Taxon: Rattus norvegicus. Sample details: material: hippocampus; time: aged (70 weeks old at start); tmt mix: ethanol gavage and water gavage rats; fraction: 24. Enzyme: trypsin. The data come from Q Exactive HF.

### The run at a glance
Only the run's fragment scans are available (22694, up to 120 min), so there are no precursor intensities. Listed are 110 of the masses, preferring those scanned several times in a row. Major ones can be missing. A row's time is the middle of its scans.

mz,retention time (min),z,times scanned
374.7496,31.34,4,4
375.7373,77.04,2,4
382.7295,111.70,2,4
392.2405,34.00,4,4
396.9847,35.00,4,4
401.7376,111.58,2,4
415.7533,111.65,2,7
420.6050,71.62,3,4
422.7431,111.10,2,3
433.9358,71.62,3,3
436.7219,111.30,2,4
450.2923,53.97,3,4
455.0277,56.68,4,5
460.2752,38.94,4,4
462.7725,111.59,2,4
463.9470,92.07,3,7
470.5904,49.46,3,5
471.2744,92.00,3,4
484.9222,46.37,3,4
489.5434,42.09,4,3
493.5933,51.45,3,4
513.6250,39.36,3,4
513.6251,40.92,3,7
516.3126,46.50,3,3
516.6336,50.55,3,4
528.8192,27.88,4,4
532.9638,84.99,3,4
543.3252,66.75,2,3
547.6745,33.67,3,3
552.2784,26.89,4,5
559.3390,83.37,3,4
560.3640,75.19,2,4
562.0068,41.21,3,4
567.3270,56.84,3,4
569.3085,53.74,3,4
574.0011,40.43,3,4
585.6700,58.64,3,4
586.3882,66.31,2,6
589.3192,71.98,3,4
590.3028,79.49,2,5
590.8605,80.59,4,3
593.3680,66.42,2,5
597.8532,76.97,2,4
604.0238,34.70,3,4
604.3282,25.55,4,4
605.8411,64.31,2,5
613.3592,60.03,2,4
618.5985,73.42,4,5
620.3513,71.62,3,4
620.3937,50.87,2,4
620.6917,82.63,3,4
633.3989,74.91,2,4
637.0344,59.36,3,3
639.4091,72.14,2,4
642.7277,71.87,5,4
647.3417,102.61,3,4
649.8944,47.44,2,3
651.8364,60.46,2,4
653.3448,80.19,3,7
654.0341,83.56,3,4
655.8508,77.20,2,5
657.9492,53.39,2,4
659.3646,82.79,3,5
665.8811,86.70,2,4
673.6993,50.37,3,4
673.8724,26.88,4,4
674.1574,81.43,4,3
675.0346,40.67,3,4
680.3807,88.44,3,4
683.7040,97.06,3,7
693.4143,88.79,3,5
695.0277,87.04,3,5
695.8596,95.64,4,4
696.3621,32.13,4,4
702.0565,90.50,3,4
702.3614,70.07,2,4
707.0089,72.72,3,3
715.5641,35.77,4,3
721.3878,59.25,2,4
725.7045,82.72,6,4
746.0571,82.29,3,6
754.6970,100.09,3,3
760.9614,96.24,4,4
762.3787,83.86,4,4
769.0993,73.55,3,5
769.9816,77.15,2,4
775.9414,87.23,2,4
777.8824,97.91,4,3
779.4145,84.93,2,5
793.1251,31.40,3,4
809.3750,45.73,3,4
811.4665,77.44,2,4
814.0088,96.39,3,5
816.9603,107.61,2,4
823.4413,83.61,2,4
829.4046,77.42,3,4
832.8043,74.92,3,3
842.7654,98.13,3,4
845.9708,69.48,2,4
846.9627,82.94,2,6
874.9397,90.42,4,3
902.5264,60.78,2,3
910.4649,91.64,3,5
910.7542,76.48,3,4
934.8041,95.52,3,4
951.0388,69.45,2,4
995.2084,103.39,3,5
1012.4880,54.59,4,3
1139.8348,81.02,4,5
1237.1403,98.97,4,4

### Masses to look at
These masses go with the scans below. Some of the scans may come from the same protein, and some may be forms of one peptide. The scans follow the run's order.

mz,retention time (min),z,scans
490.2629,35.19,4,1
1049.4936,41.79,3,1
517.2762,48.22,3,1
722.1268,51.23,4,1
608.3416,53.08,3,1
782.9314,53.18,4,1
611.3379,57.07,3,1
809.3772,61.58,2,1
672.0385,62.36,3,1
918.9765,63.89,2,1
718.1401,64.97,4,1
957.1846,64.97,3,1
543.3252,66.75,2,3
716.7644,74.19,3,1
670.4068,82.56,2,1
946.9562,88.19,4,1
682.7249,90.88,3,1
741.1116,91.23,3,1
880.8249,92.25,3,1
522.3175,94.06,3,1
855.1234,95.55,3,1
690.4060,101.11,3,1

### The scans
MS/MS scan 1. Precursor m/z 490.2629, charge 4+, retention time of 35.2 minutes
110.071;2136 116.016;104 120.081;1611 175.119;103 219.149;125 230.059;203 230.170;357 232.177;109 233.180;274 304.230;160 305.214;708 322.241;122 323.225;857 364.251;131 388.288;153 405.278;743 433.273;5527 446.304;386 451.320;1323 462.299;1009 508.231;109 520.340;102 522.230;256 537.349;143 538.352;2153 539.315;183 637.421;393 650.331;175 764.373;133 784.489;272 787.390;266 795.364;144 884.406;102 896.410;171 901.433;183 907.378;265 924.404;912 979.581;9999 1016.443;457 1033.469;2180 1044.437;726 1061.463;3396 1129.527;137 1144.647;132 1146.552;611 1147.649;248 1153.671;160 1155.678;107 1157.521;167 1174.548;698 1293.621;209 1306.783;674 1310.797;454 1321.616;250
Peptide call: [TMTpro]-C[Carbamidomethyl]NSEEHIFVSK[TMTpro] (confidence 0.99)
Source protein: Lysosome-associated membrane glycoprotein 1 (Lamp1, P14562)
Peaks accounted for:
110.07	immonium H
120.08	immonium F
305.21	cleaved tag
451.32	y1
520.34	y2-H2O
522.23	b6-H2O^2
538.35	y2
637.42	y3
784.49	y4
795.36	b4
896.41	a5
907.38	b5-NH3
924.40	b5
1033.47	a6
1044.44	b6-NH3
1061.46	b6
1146.55	a7
1157.52	b7-NH3
1174.55	b7
1293.62	a8
1321.62	b8

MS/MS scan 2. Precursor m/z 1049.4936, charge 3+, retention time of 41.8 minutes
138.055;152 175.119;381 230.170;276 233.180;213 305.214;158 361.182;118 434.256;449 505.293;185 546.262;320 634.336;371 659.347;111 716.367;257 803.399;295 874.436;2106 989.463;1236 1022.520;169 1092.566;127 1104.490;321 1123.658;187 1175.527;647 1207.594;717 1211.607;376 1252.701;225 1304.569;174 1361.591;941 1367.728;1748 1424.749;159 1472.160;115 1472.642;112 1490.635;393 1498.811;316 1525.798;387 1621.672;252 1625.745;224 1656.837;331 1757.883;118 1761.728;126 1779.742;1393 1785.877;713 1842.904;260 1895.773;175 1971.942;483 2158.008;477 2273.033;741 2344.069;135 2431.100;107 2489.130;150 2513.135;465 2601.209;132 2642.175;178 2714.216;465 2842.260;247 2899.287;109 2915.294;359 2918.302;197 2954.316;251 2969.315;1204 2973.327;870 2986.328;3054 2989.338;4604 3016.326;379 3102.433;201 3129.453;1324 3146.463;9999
Peptide call: [TMTpro]-EAEGK[TMTpro]EDGTMEGEADDASGLGQGER (confidence 0.99)
Source protein: FERM and PDZ domain-containing protein 4 (Frmpd4, A0A8I6ALA6)
Peaks accounted for:
175.12	y1
305.21	cleaved tag
361.18	y3
434.26	b1
505.29	b2
546.26	y5
634.34	b3
659.35	y6
716.37	y7
803.40	y8
874.44	y9
989.46	y10
1104.49	y11
1123.66	b5
1175.53	y12
1252.70	b6
1304.57	y13
1361.59	y14
1367.73	b7
1424.75	b8
1490.64	y15
1525.80	b9
1621.67	y16
1656.84	b10
1757.88	a11
1761.73	y18-H2O
1779.74	y18
1785.88	b11
1842.90	b12
1971.94	b13
2158.01	b15
2273.03	b16
2344.07	b17
2431.10	b18
2513.14	y22
2601.21	b20
2642.18	y23
2954.32	b24-H2O
3146.46	prec

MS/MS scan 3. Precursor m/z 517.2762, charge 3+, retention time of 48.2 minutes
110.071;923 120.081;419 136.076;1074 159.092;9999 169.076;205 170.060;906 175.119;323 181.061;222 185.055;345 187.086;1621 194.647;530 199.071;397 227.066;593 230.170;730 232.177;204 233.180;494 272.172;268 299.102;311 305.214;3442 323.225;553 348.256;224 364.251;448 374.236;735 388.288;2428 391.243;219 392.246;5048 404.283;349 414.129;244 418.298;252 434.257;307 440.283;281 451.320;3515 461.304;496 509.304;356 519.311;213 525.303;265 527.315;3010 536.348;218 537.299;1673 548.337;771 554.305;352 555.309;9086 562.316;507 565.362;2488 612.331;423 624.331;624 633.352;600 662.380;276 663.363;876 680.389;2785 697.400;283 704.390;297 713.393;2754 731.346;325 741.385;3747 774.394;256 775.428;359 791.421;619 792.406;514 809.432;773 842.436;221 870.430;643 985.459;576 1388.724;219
Peptide call: [TMTpro]-SYWEDNK[TMTpro] (confidence 0.99)
Source protein: Carboxypeptidase E (Cpe, P15087)
Peaks accounted for:
136.08	immonium Y
159.09	immonium W
305.21	cleaved tag
364.25	a1
392.25	b1
451.32	y1
527.32	a2
537.30	b2-H2O
548.34	y2-NH3
555.31	b2
565.36	y2
662.38	y3-H2O
663.36	y3-NH3
680.39	y3
713.39	a3
741.39	b3
791.42	y4-H2O
792.41	y4-NH3
809.43	y4
842.44	a4
870.43	b4
985.46	b5

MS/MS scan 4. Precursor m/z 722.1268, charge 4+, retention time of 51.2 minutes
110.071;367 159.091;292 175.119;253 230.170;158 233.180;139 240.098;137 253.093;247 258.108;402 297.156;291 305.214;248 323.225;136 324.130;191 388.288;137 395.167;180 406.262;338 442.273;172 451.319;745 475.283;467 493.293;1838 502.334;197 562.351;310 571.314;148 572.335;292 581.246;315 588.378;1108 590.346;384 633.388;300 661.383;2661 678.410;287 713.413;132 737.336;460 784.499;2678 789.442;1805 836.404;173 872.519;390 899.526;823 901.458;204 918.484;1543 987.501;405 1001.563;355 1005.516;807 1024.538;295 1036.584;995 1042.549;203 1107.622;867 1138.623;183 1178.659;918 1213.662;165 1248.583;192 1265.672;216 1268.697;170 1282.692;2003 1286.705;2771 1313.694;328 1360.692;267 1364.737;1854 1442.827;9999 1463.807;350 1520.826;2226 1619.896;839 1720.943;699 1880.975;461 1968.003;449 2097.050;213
Peptide call: [TMTpro]-TSPAQESC[Carbamidomethyl]TVGVWAAHDPVHK[TMTpro] (confidence 0.99)
Source protein: Zinc finger FYVE domain-containing protein 1 (Zfyve1, D4A3T4)
Peaks accounted for:
110.07	immonium H
159.09	immonium W
240.10	internal QE-H2O
253.09	internal HD
258.11	internal QE
297.16	internal PAQ
305.21	cleaved tag
324.13	internal AHD
395.17	internal AAHD
406.26	b1
451.32	y1
475.28	b2-H2O
493.29	b2
562.35	a3
572.34	b3-H2O
588.38	y2
590.35	b3
633.39	a4
661.38	b4
784.50	y4
789.44	b5
899.53	y5
901.46	b6-NH3
918.48	b6
987.50	b7-H2O
1005.52	b7
1036.58	y6
1107.62	y7
1178.66	y8
1248.58	b9-H2O
1364.74	y9
1463.81	y10
1520.83	y11
1619.90	y12
1720.94	y13
1880.98	y14
1968.00	y15
2097.05	y16

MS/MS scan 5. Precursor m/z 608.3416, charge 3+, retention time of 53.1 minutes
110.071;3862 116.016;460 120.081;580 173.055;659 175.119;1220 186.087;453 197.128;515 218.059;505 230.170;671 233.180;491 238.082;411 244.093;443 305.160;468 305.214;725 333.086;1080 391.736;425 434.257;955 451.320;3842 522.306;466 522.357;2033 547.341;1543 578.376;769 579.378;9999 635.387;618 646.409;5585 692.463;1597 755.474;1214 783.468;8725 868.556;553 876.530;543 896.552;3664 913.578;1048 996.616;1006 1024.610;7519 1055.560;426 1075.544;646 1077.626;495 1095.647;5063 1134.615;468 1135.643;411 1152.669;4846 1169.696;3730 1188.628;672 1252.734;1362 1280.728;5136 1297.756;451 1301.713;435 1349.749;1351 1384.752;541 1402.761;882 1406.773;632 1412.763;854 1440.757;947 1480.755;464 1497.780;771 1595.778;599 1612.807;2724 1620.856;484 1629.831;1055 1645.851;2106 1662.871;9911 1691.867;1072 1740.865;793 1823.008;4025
Peptide call: [TMTpro]-NNREEQIITVFR (confidence 0.90)
Source protein: Endoribonuclease LACTB2 (Lactb2, Q561R9)
Peaks accounted for:
120.08	immonium F
175.12	y1
305.16	y2-NH3
305.21	cleaved tag
522.31	y4
635.39	y5
876.53	y7
1075.54	b6
1134.62	y9
1188.63	b7
1301.71	b8
1384.75	b9-H2O
1402.76	b9
1823.01	prec

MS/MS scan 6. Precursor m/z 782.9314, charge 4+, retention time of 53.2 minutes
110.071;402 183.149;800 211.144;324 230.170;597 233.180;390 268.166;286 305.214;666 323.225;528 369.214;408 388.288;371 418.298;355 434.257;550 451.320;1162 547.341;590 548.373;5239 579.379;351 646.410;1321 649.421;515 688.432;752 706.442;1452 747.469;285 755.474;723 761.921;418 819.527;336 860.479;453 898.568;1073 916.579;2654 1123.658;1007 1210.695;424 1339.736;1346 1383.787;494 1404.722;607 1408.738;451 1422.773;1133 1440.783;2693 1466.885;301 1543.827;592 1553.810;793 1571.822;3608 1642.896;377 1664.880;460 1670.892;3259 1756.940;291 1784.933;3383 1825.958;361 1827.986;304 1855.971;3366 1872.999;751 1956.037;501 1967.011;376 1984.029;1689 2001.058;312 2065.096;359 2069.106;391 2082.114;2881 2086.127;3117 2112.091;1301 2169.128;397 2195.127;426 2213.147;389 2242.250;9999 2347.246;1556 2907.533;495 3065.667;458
Peptide call: [TMTpro]-EEQK[TMTpro]SETMVNAQQTPLGTPK[TMTpro] (confidence 0.99)
Source protein: Paralemmin-1 (Palm, Q920Q0)
Peaks accounted for:
183.15	internal PL-CO
211.14	internal PL
268.17	internal PLG
305.21	cleaved tag
369.21	internal TPLG
434.26	b1
451.32	y1
548.37	y2
649.42	y3
688.43	y4-H2O
706.44	y4
819.53	y5
898.57	y6-H2O
916.58	y6
1123.66	b4
1210.70	b5
1339.74	b6
1422.77	b7-H2O
1440.78	b7
1543.83	a8
1553.81	b8-H2O
1571.82	b8
1642.90	a9
1670.89	b9
1756.94	a10
1784.93	b10
1827.99	a11
1855.97	b11
1956.04	a12
1967.01	b12-NH3
1984.03	b12
2112.09	b13
2195.13	b14-H2O
2213.15	b14

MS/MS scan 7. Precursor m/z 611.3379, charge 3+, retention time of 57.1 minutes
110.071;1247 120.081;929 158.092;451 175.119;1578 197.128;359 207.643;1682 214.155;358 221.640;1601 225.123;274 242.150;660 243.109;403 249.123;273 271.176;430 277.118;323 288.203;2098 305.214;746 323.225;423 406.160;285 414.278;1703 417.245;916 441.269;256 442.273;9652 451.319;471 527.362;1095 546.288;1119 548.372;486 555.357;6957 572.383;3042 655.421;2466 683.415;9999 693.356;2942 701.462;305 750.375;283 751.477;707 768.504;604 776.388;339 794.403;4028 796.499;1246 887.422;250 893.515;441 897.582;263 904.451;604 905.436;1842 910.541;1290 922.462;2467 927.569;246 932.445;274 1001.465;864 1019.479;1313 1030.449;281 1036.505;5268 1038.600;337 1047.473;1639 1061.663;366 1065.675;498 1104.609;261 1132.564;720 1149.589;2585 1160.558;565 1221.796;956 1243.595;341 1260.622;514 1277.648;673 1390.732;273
Peptide call: [TMTpro]-HLQINQTFEELR (confidence 0.99)
Source protein: Signal transducer and activator of transcription 5A (Stat5a, Q62771) (or a close relative)
Peaks accounted for:
110.07	immonium H
120.08	immonium F
158.09	y1-NH3
175.12	y1
214.16	internal LQ-CO
221.64	b1^2
242.15	internal LQ
243.11	internal NQ
249.12	internal TF
271.18	y2-NH3
277.12	internal FE
288.20	y2
305.21	cleaved tag
406.16	internal FEE
414.28	a1
417.25	y3
442.27	b1
527.36	a2
546.29	y4
555.36	b2
655.42	a3
683.42	b3
693.36	y5
768.50	a4
776.39	y6-H2O
794.40	y6
796.50	b4
893.52	b5-NH3
904.45	y7-H2O
905.44	y7-NH3
910.54	b5
922.46	y7
1019.48	y8-NH3
1036.51	y8
1038.60	b6
1132.56	y9-NH3
1149.59	y9
1260.62	y10-NH3
1277.65	y10
1390.73	y11

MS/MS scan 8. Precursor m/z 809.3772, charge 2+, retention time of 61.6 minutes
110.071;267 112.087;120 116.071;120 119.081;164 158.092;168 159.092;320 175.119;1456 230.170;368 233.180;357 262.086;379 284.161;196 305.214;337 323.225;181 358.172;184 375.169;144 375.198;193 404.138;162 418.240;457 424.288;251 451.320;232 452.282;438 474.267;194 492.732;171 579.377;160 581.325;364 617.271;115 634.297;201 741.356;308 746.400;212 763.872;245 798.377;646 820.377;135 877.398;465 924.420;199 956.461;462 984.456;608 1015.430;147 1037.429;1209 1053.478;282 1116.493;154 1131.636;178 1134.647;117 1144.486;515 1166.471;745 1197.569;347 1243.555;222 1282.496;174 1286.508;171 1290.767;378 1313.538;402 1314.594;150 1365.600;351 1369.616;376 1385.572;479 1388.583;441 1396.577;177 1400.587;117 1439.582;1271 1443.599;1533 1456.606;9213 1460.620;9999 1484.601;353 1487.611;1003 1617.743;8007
Peptide call: [TMTpro]-FEC[Carbamidomethyl]GWC[Carbamidomethyl]VAER (confidence 0.99)
Source protein: Plexin-A1 (Plxna1, A0A8I6AGW9)
Peaks accounted for:
112.09	immonium R-NH3
158.09	y1-NH3
159.09	immonium W
175.12	y1
305.21	cleaved tag
358.17	y3-NH3
375.20	y3
424.29	a1
452.28	b1
474.27	y4
581.33	b2
617.27	y5-NH3
634.30	y5
741.36	b3
798.38	b4
820.38	y6
877.40	y7
956.46	a5
984.46	b5
1037.43	y8
1116.49	a6
1144.49	b6
1166.47	y9
1243.56	b7
1314.59	b8
1617.74	prec

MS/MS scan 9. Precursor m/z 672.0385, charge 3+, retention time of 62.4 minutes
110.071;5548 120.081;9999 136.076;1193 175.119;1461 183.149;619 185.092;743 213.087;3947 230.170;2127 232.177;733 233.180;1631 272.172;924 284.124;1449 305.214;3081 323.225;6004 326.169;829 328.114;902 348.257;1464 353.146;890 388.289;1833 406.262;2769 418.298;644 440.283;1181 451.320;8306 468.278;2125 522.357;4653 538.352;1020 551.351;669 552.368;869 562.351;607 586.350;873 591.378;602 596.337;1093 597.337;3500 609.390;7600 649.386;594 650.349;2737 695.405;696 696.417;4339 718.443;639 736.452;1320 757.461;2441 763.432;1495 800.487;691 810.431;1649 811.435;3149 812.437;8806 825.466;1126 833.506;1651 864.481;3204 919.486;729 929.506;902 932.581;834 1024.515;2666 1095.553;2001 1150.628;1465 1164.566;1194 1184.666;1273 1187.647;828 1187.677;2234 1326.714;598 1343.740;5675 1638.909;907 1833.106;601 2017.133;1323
Peptide call: [TMTpro]-TPM[Oxidation]ITPDLESGTK[TMTpro] (confidence 0.99)
Source protein: Plexin-A1 (Plxna1, A0A8I6AGW9)
Peaks accounted for:
305.21	cleaved tag
326.17	internal PDL
406.26	b1
451.32	y1
552.37	y2
586.35	b3-CH4SO
591.38	y3-H2O
609.39	y3
650.35	b3
696.42	y4
763.43	b4
800.49	b5-CH4SO
825.47	y5
864.48	b5
1150.63	y8

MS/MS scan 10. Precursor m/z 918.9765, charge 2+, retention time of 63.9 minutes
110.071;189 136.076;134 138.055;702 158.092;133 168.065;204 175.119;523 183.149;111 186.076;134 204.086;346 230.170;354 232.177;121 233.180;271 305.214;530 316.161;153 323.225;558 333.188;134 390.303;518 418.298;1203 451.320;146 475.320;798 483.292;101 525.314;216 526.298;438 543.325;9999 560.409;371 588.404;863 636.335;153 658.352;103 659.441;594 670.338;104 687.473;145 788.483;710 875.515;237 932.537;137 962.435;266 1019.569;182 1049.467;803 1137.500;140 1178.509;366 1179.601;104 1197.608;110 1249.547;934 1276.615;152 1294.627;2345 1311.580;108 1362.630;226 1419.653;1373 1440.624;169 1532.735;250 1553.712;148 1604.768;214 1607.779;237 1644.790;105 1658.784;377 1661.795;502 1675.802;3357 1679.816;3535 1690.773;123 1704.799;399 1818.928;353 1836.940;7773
Peptide call: [TMTpro]-LGIAESGSC[Carbamidomethyl]DPLGTR (confidence 0.99)
Source protein: Shisa family member 9 (Shisa9, A0A8I6ACW8)
Peaks accounted for:
158.09	y1-NH3
175.12	y1
305.21	cleaved tag
316.16	y3-NH3
333.19	y3
390.30	a1
418.30	b1
475.32	b2
525.31	y5-H2O
526.30	y5-NH3
543.33	y5
560.41	a3
588.40	b3
658.35	y6
659.44	b4
788.48	b5
875.52	b6
932.54	b7
962.44	y9
1019.57	b8
1049.47	y10
1178.51	y11
1179.60	b9
1249.55	y12
1276.62	b10-H2O
1294.63	b10
1362.63	y13
1419.65	y14
1836.94	prec

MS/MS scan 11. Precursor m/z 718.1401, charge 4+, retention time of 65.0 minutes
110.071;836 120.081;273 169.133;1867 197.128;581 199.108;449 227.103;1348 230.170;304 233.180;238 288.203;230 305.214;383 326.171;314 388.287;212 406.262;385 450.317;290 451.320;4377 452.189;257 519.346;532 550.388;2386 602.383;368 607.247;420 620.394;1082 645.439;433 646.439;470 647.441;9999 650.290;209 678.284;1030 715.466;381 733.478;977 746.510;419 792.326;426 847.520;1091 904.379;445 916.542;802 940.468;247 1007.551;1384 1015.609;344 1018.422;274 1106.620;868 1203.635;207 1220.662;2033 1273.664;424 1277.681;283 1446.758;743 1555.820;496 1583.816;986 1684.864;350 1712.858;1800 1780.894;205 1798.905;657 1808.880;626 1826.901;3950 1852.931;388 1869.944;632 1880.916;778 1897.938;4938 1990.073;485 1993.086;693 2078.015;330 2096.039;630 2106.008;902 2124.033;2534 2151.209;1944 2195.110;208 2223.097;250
Peptide call: [TMTpro]-TLTLNC[Carbamidomethyl]VNPEHENAPEVPVK[TMTpro] (confidence 0.99)
Source protein: Plexin-A1 (Plxna1, A0A8I6AGW9)
Peaks accounted for:
110.07	immonium H
169.13	internal VP-CO
197.13	internal VP
199.11	internal PE-CO
227.10	internal PE
305.21	cleaved tag
326.17	internal PEV
406.26	b1
451.32	y1
452.19	internal HENA
519.35	b2
550.39	y2
602.38	b3-H2O
607.25	internal PEHEN
620.39	b3
647.44	y3
678.28	internal PEHENA
715.47	b4-H2O
733.48	b4
746.51	y4
847.52	b5
940.47	b14-H2O^2
1007.55	b6
1106.62	b7
1203.64	b8-NH3
1220.66	b8
1446.76	b10
1555.82	a11
1583.82	b11
1684.86	a12
1712.86	b12
1798.91	a13
1808.88	b13-H2O
1826.90	b13
1869.94	a14
1880.92	b14-NH3
1897.94	b14
2096.04	a16
2106.01	b16-H2O
2124.03	b16
2195.11	a17
2223.10	b17

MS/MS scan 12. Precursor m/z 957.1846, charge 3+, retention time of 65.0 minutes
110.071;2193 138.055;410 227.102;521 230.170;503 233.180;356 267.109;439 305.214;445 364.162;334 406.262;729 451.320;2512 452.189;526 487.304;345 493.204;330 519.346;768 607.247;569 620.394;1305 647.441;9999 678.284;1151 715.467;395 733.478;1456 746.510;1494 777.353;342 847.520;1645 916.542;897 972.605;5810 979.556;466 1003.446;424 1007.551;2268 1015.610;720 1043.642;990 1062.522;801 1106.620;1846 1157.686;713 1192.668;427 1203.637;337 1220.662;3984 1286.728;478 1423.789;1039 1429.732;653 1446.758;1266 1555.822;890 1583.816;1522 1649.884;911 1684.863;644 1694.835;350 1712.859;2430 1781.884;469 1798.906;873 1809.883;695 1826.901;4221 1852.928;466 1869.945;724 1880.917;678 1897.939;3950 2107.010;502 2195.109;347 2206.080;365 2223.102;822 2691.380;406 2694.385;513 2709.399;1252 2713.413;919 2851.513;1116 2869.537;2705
The same neutral mass as scan 11, in a different charge state and at about the same time. The peaks in common include scan 11's b11, b12, b13, b14, b17, y1, y3 and y4.
Peptide call: [TMTpro]-TLTLNC[Carbamidomethyl]VNPEHENAPEVPVK[TMTpro] (confidence 0.99)
Source protein: Plexin-A1 (Plxna1, A0A8I6AGW9)
Peaks accounted for:
110.07	immonium H
227.10	internal PE
267.11	internal EH
305.21	cleaved tag
364.16	internal PEH
406.26	b1
451.32	y1
452.19	internal HENA
493.20	internal PEHE
519.35	b2
607.25	internal PEHEN
620.39	b3
647.44	y3
678.28	internal PEHENA
715.47	b4-H2O
733.48	b4
746.51	y4
847.52	b5
972.61	y6
979.56	a6
1007.55	b6
1043.64	y7
1062.52	b16^2
1106.62	b7
1157.69	y8
1192.67	a8
1203.64	b8-NH3
1220.66	b8
1286.73	y9
1423.79	y10
1429.73	b10-NH3
1446.76	b10
1555.82	a11
1583.82	b11
1649.88	y12
1684.86	a12
1694.84	b12-H2O
1712.86	b12
1798.91	a13
1809.88	b13-NH3
1826.90	b13
1869.95	a14
1880.92	b14-NH3
1897.94	b14
2107.01	b16-NH3
2195.11	a17
2206.08	b17-NH3
2223.10	b17
2869.54	prec

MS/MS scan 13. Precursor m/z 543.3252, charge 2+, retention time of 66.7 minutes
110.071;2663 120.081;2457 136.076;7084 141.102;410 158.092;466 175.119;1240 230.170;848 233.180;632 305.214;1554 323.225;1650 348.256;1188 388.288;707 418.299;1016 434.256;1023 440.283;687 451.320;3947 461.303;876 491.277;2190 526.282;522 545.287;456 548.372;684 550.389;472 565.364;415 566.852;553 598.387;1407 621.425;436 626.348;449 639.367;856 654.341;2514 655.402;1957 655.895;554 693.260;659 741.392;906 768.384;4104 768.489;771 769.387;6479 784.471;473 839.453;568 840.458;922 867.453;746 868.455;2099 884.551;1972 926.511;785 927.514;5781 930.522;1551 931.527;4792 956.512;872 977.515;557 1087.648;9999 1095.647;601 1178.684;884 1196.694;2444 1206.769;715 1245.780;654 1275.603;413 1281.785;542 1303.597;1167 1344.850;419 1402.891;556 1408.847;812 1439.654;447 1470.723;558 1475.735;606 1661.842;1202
Peptide call: none found

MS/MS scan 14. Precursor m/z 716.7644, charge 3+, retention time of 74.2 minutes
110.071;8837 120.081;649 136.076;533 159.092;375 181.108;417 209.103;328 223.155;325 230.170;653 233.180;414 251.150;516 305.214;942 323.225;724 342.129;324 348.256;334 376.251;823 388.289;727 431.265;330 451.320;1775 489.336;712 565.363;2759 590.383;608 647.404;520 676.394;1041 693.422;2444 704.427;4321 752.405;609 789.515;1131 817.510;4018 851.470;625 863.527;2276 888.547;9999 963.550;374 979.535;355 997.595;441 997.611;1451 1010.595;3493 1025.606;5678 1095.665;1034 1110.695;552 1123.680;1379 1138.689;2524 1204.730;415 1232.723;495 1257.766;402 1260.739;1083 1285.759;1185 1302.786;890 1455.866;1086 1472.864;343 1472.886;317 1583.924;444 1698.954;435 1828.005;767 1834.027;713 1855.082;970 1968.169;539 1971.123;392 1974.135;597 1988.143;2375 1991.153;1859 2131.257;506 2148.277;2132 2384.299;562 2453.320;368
Peptide call: [TMTpro]-ALTGGIAHLFK[Acetyl]QNK[TMTpro] (confidence 0.90)
Source protein: Dihydrolipoyl dehydrogenase, mitochondrial (Dld, Q6P6R2)
Peaks accounted for:
110.07	immonium H
120.08	immonium F
181.11	internal AH-CO
209.10	internal AH
223.16	internal HL-CO
251.15	internal HL
305.21	cleaved tag
348.26	a1
376.25	b1
431.27	internal LFK[Acetyl]
451.32	y1
489.34	b2
565.36	y2
590.38	b3
647.40	b4
676.39	y3-NH3
693.42	y3
704.43	b5
789.52	a6
817.51	b6
863.53	y4
888.55	b7
997.61	a8
1010.60	y5
1025.61	b8
1110.70	a9
1123.68	y6
1138.69	b9
1257.77	a10
1260.74	y7
1285.76	b10
1455.87	b11
1583.92	b12
2148.28	prec

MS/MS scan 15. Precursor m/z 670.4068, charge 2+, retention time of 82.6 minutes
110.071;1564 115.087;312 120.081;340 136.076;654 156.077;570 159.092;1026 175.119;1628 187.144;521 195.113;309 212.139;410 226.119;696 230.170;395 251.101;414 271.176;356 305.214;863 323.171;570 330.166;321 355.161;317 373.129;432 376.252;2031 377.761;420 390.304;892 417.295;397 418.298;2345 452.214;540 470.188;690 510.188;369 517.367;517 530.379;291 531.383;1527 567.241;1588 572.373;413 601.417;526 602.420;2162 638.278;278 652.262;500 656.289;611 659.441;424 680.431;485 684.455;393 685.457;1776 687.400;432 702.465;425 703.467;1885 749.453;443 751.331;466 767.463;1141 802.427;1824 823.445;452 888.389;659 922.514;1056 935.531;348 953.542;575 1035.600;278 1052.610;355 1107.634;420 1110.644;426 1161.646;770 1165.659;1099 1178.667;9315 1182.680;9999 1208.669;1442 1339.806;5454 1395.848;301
Peptide call: [TMTpro]-IVYSWVIR (confidence 0.99)
Source protein: Phospholipid-transporting ATPase (Atp9a, A0A8I6GI47)
Peaks accounted for:
136.08	immonium Y
159.09	immonium W
175.12	y1
271.18	y2-NH3
305.21	cleaved tag
390.30	a1
418.30	b1
517.37	b2
680.43	b3
749.45	b4-H2O
767.46	b4
823.45	y6
922.51	y7
935.53	b5-H2O
953.54	b5
1052.61	b6
1339.81	prec

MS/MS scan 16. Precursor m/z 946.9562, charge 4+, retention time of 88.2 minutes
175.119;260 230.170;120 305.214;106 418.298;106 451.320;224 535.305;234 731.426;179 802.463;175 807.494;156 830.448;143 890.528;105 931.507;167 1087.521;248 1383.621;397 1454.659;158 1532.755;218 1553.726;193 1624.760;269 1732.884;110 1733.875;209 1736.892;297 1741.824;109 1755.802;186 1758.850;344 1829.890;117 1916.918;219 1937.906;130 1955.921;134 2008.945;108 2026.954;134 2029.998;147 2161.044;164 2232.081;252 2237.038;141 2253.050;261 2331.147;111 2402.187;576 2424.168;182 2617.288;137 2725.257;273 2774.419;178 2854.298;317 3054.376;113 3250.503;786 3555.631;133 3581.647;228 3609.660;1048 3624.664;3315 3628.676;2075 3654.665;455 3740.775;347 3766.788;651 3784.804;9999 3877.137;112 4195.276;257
Peptide call: [TMTpro]-TEPVAEEGEDAVAMLSAPETLTEEEQEELRR with a sodium ion in place of a proton (+21.982 Da); the site is not settled (confidence 0.90)
Source protein: Tumor protein D52 (Tpd52, A0ABK0LBP7)
Peaks accounted for:
175.12	y1
305.21	cleaved tag
535.31	b2
731.43	b4
802.46	b5
830.45	y6
931.51	b6
1383.62	b10
1454.66	b11
1532.76	y12
1553.73	b12
1624.76	b13
1741.82	y14-NH3
1755.80	b14
1758.85	y14
1829.89	y15
1916.92	y16
1937.91	b16-H2O
1955.92	b16
2008.95	b17-H2O
2026.95	b17
2030.00	y17
2161.04	y18
2232.08	y19
2253.05	b19
2331.15	y20
2402.19	y21
2725.26	y24
2854.30	y25
3054.38	y27
3250.50	y29
3784.80	prec

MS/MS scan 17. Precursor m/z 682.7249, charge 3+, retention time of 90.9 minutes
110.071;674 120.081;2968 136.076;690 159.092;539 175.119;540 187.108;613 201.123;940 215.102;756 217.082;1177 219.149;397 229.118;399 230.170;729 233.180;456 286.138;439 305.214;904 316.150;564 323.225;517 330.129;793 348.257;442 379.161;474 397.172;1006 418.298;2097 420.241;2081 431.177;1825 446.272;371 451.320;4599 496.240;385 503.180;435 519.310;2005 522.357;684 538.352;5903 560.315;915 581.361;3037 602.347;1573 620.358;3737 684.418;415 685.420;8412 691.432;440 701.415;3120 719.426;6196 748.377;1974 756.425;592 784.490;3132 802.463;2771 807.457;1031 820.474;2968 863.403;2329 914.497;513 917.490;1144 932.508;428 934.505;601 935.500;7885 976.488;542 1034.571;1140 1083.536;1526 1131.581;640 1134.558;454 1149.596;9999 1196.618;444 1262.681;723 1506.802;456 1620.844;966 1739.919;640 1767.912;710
Peptide call: [TMTpro]-N[Deamidated]VTVTDVDIVFSK[TMTpro] (confidence 0.99)
Source protein: Tubulin polymerization-promoting protein (Tppp, D3ZQL7)
Peaks accounted for:
120.08	immonium F
187.11	internal DV-CO
201.12	internal VT
215.10	internal DV
217.08	internal TD
229.12	internal DI
305.21	cleaved tag
316.15	internal VTD
330.13	internal DVD
420.24	b1
431.18	internal TDVD
451.32	y1
519.31	b2
538.35	y2
602.35	b3-H2O
620.36	b3
685.42	y3
691.43	a4
701.42	b4-H2O
719.43	b4
784.49	y4
802.46	b5-H2O
820.47	b5
917.49	b6-H2O
935.50	b6
1034.57	b7
1131.58	b8-H2O
1149.60	b8
1262.68	b9

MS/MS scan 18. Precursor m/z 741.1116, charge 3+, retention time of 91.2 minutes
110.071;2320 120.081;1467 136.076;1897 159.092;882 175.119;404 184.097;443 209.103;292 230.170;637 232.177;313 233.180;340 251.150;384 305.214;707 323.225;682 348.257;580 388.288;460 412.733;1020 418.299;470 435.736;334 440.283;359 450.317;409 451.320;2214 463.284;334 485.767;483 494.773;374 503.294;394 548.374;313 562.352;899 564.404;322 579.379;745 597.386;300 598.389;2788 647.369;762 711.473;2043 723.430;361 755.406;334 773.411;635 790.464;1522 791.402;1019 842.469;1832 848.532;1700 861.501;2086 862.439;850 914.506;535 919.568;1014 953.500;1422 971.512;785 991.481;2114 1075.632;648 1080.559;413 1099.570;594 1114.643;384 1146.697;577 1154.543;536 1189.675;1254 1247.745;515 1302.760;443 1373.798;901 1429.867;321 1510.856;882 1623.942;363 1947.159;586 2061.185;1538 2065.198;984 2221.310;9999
Peptide call: [TMTpro]-SAVK[Succinyl]ALTGGIAHLFK[TMTpro] (confidence 0.90)
Source protein: Dihydrolipoyl dehydrogenase, mitochondrial (Dld, Q6P6R2)
Peaks accounted for:
110.07	immonium H
120.08	immonium F
305.21	cleaved tag
451.32	y1
463.28	b2
562.35	b3
598.39	y2
711.47	y3
790.46	b4
848.53	y4
861.50	b5
919.57	y5
1075.63	b7
1114.64	b8-H2O
1146.70	y8
1189.68	b9
1247.75	y9
1302.76	b10
1373.80	b11
1510.86	b12
1623.94	b13
2221.31	prec

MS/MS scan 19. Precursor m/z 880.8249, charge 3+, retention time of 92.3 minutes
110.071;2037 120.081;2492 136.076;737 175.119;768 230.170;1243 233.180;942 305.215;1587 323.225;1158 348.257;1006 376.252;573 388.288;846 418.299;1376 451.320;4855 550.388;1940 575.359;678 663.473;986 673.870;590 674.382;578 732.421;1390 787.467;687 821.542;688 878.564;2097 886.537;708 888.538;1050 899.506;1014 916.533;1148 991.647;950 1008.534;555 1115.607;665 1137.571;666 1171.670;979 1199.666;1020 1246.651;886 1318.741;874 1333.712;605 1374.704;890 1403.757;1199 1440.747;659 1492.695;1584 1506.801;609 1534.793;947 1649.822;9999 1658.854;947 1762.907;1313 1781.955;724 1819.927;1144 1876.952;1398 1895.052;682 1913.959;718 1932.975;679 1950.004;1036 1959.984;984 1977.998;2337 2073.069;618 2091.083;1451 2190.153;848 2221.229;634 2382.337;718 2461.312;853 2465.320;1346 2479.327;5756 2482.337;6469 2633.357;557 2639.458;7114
Peptide call: [TMTpro]-NRPPFPWFGMDIGGTLVK[TMTpro] (confidence 0.99)
Source protein: pantothenate kinase (Pank1, A0A8I5ZUU2)
Peaks accounted for:
120.08	immonium F
305.22	cleaved tag
451.32	y1
550.39	y2
575.36	b2
663.47	y3
673.87	b8^2
821.54	y5
878.56	y6
888.54	a5
899.51	b5-NH3
916.53	b5
991.65	y7
1171.67	a7
1199.67	b7
1403.76	b9
1506.80	a10
1534.79	b10
1649.82	b11
1762.91	b12
1819.93	b13
1876.95	b14
1950.00	a15
1959.98	b15-H2O
1978.00	b15
2073.07	b16-H2O
2091.08	b16
2190.15	b17

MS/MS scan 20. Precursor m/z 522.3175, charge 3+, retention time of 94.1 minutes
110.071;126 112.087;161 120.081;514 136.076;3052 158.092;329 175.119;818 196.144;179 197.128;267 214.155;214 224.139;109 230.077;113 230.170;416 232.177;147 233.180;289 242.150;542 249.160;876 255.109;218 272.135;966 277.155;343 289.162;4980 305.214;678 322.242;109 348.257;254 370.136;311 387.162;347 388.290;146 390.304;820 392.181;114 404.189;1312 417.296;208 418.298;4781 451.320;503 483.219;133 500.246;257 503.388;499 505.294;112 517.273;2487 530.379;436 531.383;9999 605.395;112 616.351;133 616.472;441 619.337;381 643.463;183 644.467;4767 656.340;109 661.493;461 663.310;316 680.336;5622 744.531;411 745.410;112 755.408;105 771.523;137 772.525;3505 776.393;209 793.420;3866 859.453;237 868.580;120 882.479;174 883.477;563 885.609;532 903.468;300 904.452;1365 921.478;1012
Peptide call: [TMTpro]-LLLQLYLDNR (confidence 0.99)
Source protein: COMM domain containing 2 (Predicted), isoform CRA_c (Commd2, A6JVG7)
Peaks accounted for:
112.09	immonium R-NH3
136.08	immonium Y
158.09	y1-NH3
175.12	y1
214.16	internal LQ-CO
230.08	internal DN
242.15	internal LQ
249.16	internal LY-CO
272.14	y2-NH3
277.16	internal LY
289.16	y2
305.21	cleaved tag
387.16	y3-NH3
390.30	a1
392.18	internal YLD
404.19	y3
418.30	b1
500.25	y4-NH3
503.39	a2
517.27	y4
531.38	b2
616.47	a3
644.47	b3
663.31	y5-NH3
680.34	y5
744.53	a4
772.53	b4
776.39	y6-NH3
793.42	y6
868.58	b5-NH3
885.61	b5
903.47	y7-H2O
904.45	y7-NH3
921.48	y7

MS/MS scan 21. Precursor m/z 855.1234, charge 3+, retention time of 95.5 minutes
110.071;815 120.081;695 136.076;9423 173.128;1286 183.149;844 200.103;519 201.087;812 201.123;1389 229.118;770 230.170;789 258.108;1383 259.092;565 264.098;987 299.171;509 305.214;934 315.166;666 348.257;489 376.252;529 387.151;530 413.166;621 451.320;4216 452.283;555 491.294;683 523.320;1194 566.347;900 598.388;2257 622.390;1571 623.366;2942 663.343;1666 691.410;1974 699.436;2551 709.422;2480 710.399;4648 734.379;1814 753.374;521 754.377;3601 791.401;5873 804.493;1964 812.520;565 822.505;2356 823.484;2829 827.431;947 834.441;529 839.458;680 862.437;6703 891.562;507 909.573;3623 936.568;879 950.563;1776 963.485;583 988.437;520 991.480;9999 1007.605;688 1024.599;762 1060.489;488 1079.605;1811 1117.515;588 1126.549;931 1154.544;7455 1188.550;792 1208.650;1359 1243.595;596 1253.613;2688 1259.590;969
Peptide call: [TMTpro]-AFVSIQEEMAEDPLTFK[TMTpro] (confidence 0.99)
Source protein: Rho-related BTB domain containing 2 (Rhobtb2, A0ABK0KXC8)
Peaks accounted for:
120.08	immonium F
305.21	cleaved tag
348.26	a1
376.25	b1
387.15	internal QEE
413.17	internal AEDP
451.32	y1
523.32	b2
598.39	y2
622.39	b3
691.41	b4-H2O
699.44	y3
709.42	b4
804.49	b5-H2O
812.52	y4
822.51	b5
862.44	y12-H2O^2
891.56	y5-H2O
909.57	y5
950.56	b6
1024.60	y6
1079.61	b7
1208.65	b8

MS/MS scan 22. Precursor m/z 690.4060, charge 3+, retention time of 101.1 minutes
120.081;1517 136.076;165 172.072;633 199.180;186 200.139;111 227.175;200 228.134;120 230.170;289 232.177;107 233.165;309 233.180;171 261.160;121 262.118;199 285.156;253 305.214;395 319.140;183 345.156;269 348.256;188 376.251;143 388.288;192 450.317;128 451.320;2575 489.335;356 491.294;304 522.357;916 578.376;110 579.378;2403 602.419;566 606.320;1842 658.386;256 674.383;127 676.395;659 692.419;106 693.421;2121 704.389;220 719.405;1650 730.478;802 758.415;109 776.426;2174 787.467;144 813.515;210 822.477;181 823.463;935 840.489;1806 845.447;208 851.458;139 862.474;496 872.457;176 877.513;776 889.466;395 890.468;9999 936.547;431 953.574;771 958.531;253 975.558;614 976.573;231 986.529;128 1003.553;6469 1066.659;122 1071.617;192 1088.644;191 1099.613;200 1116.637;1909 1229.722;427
Peptide call: [TMTpro]-WDLGNLLLFNGAK[TMTpro] (confidence 0.99)
Source protein: Lysosomal-trafficking regulator (Lyst, A0A8I6B436)
Peaks accounted for:
120.08	immonium F
172.07	internal GN
199.18	internal LL-CO
200.14	internal NL-CO
227.18	internal LL
228.13	internal NL
233.17	internal LF-CO
261.16	internal LF
262.12	internal FN
285.16	internal LGN
305.21	cleaved tag
319.14	internal FNG
451.32	y1
491.29	b1
522.36	y2
579.38	y3
606.32	b2
676.40	y4-NH3
693.42	y4
719.41	b3
758.42	b4-H2O
776.43	b4
823.46	y5-NH3
840.49	y5
862.47	a5
872.46	b5-H2O
890.47	b5
936.55	y6-NH3
953.57	y6
975.56	a6
986.53	b6-NH3
1003.55	b6
1066.66	y7
1088.64	a7
1099.61	b7-NH3
1116.64	b7
1229.72	b8

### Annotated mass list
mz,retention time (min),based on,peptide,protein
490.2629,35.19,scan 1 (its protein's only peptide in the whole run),[TMTpro]-C[Carbamidomethyl]NSEEHIFVSK[TMTpro],Lamp1 (rests on one peptide)
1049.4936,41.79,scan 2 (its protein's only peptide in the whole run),[TMTpro]-EAEGK[TMTpro]EDGTMEGEADDASGLGQGER,Frmpd4 (rests on one peptide)
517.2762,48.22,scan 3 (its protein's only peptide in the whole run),[TMTpro]-SYWEDNK[TMTpro],Cpe (rests on one peptide)
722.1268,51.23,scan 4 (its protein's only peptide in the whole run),[TMTpro]-TSPAQESC[Carbamidomethyl]TVGVWAAHDPVHK[TMTpro],Zfyve1 (rests on one peptide)
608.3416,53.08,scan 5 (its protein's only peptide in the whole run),[TMTpro]-NNREEQIITVFR,Lactb2 (rests on one peptide)
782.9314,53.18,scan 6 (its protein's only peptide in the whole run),[TMTpro]-EEQK[TMTpro]SETMVNAQQTPLGTPK[TMTpro],Palm (rests on one peptide)
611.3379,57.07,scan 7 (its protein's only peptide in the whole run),[TMTpro]-HLQINQTFEELR,Stat5a (or a close relative) (rests on one peptide)
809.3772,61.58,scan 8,[TMTpro]-FEC[Carbamidomethyl]GWC[Carbamidomethyl]VAER,Plxna1
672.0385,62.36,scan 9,[TMTpro]-TPM[Oxidation]ITPDLESGTK[TMTpro],Plxna1
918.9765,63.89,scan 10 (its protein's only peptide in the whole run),[TMTpro]-LGIAESGSC[Carbamidomethyl]DPLGTR,Shisa9 (rests on one peptide)
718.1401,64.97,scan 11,[TMTpro]-TLTLNC[Carbamidomethyl]VNPEHENAPEVPVK[TMTpro],Plxna1
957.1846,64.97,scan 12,[TMTpro]-TLTLNC[Carbamidomethyl]VNPEHENAPEVPVK[TMTpro],Plxna1
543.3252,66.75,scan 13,unknown,-
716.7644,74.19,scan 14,[TMTpro]-ALTGGIAHLFK[Acetyl]QNK[TMTpro],Dld
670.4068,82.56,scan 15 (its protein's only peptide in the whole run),[TMTpro]-IVYSWVIR,Atp9a (rests on one peptide)
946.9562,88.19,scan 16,"[TMTpro]-TEPVAEEGEDAVAMLSAPETLTEEEQEELRR, carrying a sodium ion in place of a proton (+21.982 Da) at an undetermined site",Tpd52
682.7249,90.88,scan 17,[TMTpro]-N[Deamidated]VTVTDVDIVFSK[TMTpro],Tppp
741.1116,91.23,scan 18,[TMTpro]-SAVK[Succinyl]ALTGGIAHLFK[TMTpro],Dld
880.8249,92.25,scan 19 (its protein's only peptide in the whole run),[TMTpro]-NRPPFPWFGMDIGGTLVK[TMTpro],Pank1 (rests on one peptide)
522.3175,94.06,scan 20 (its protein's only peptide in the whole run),[TMTpro]-LLLQLYLDNR,Commd2 (rests on one peptide)
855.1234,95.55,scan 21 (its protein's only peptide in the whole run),[TMTpro]-AFVSIQEEMAEDPLTFK[TMTpro],Rhobtb2 (rests on one peptide)
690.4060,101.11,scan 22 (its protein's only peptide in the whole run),[TMTpro]-WDLGNLLLFNGAK[TMTpro],Lyst (rests on one peptide)

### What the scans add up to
- Scans 8, 9, 11 and 12: 3 peptides of Plexin-A1 (Plxna1, A0A8I6AGW9). These scans cover residues 925-934, 1601-1620 and 1739-1751 of its 1995 residues.
- Scans 14 and 18: 2 peptides of Dihydrolipoyl dehydrogenase, mitochondrial (Dld, Q6P6R2). These scans cover residues 129-146 of its 509 residues.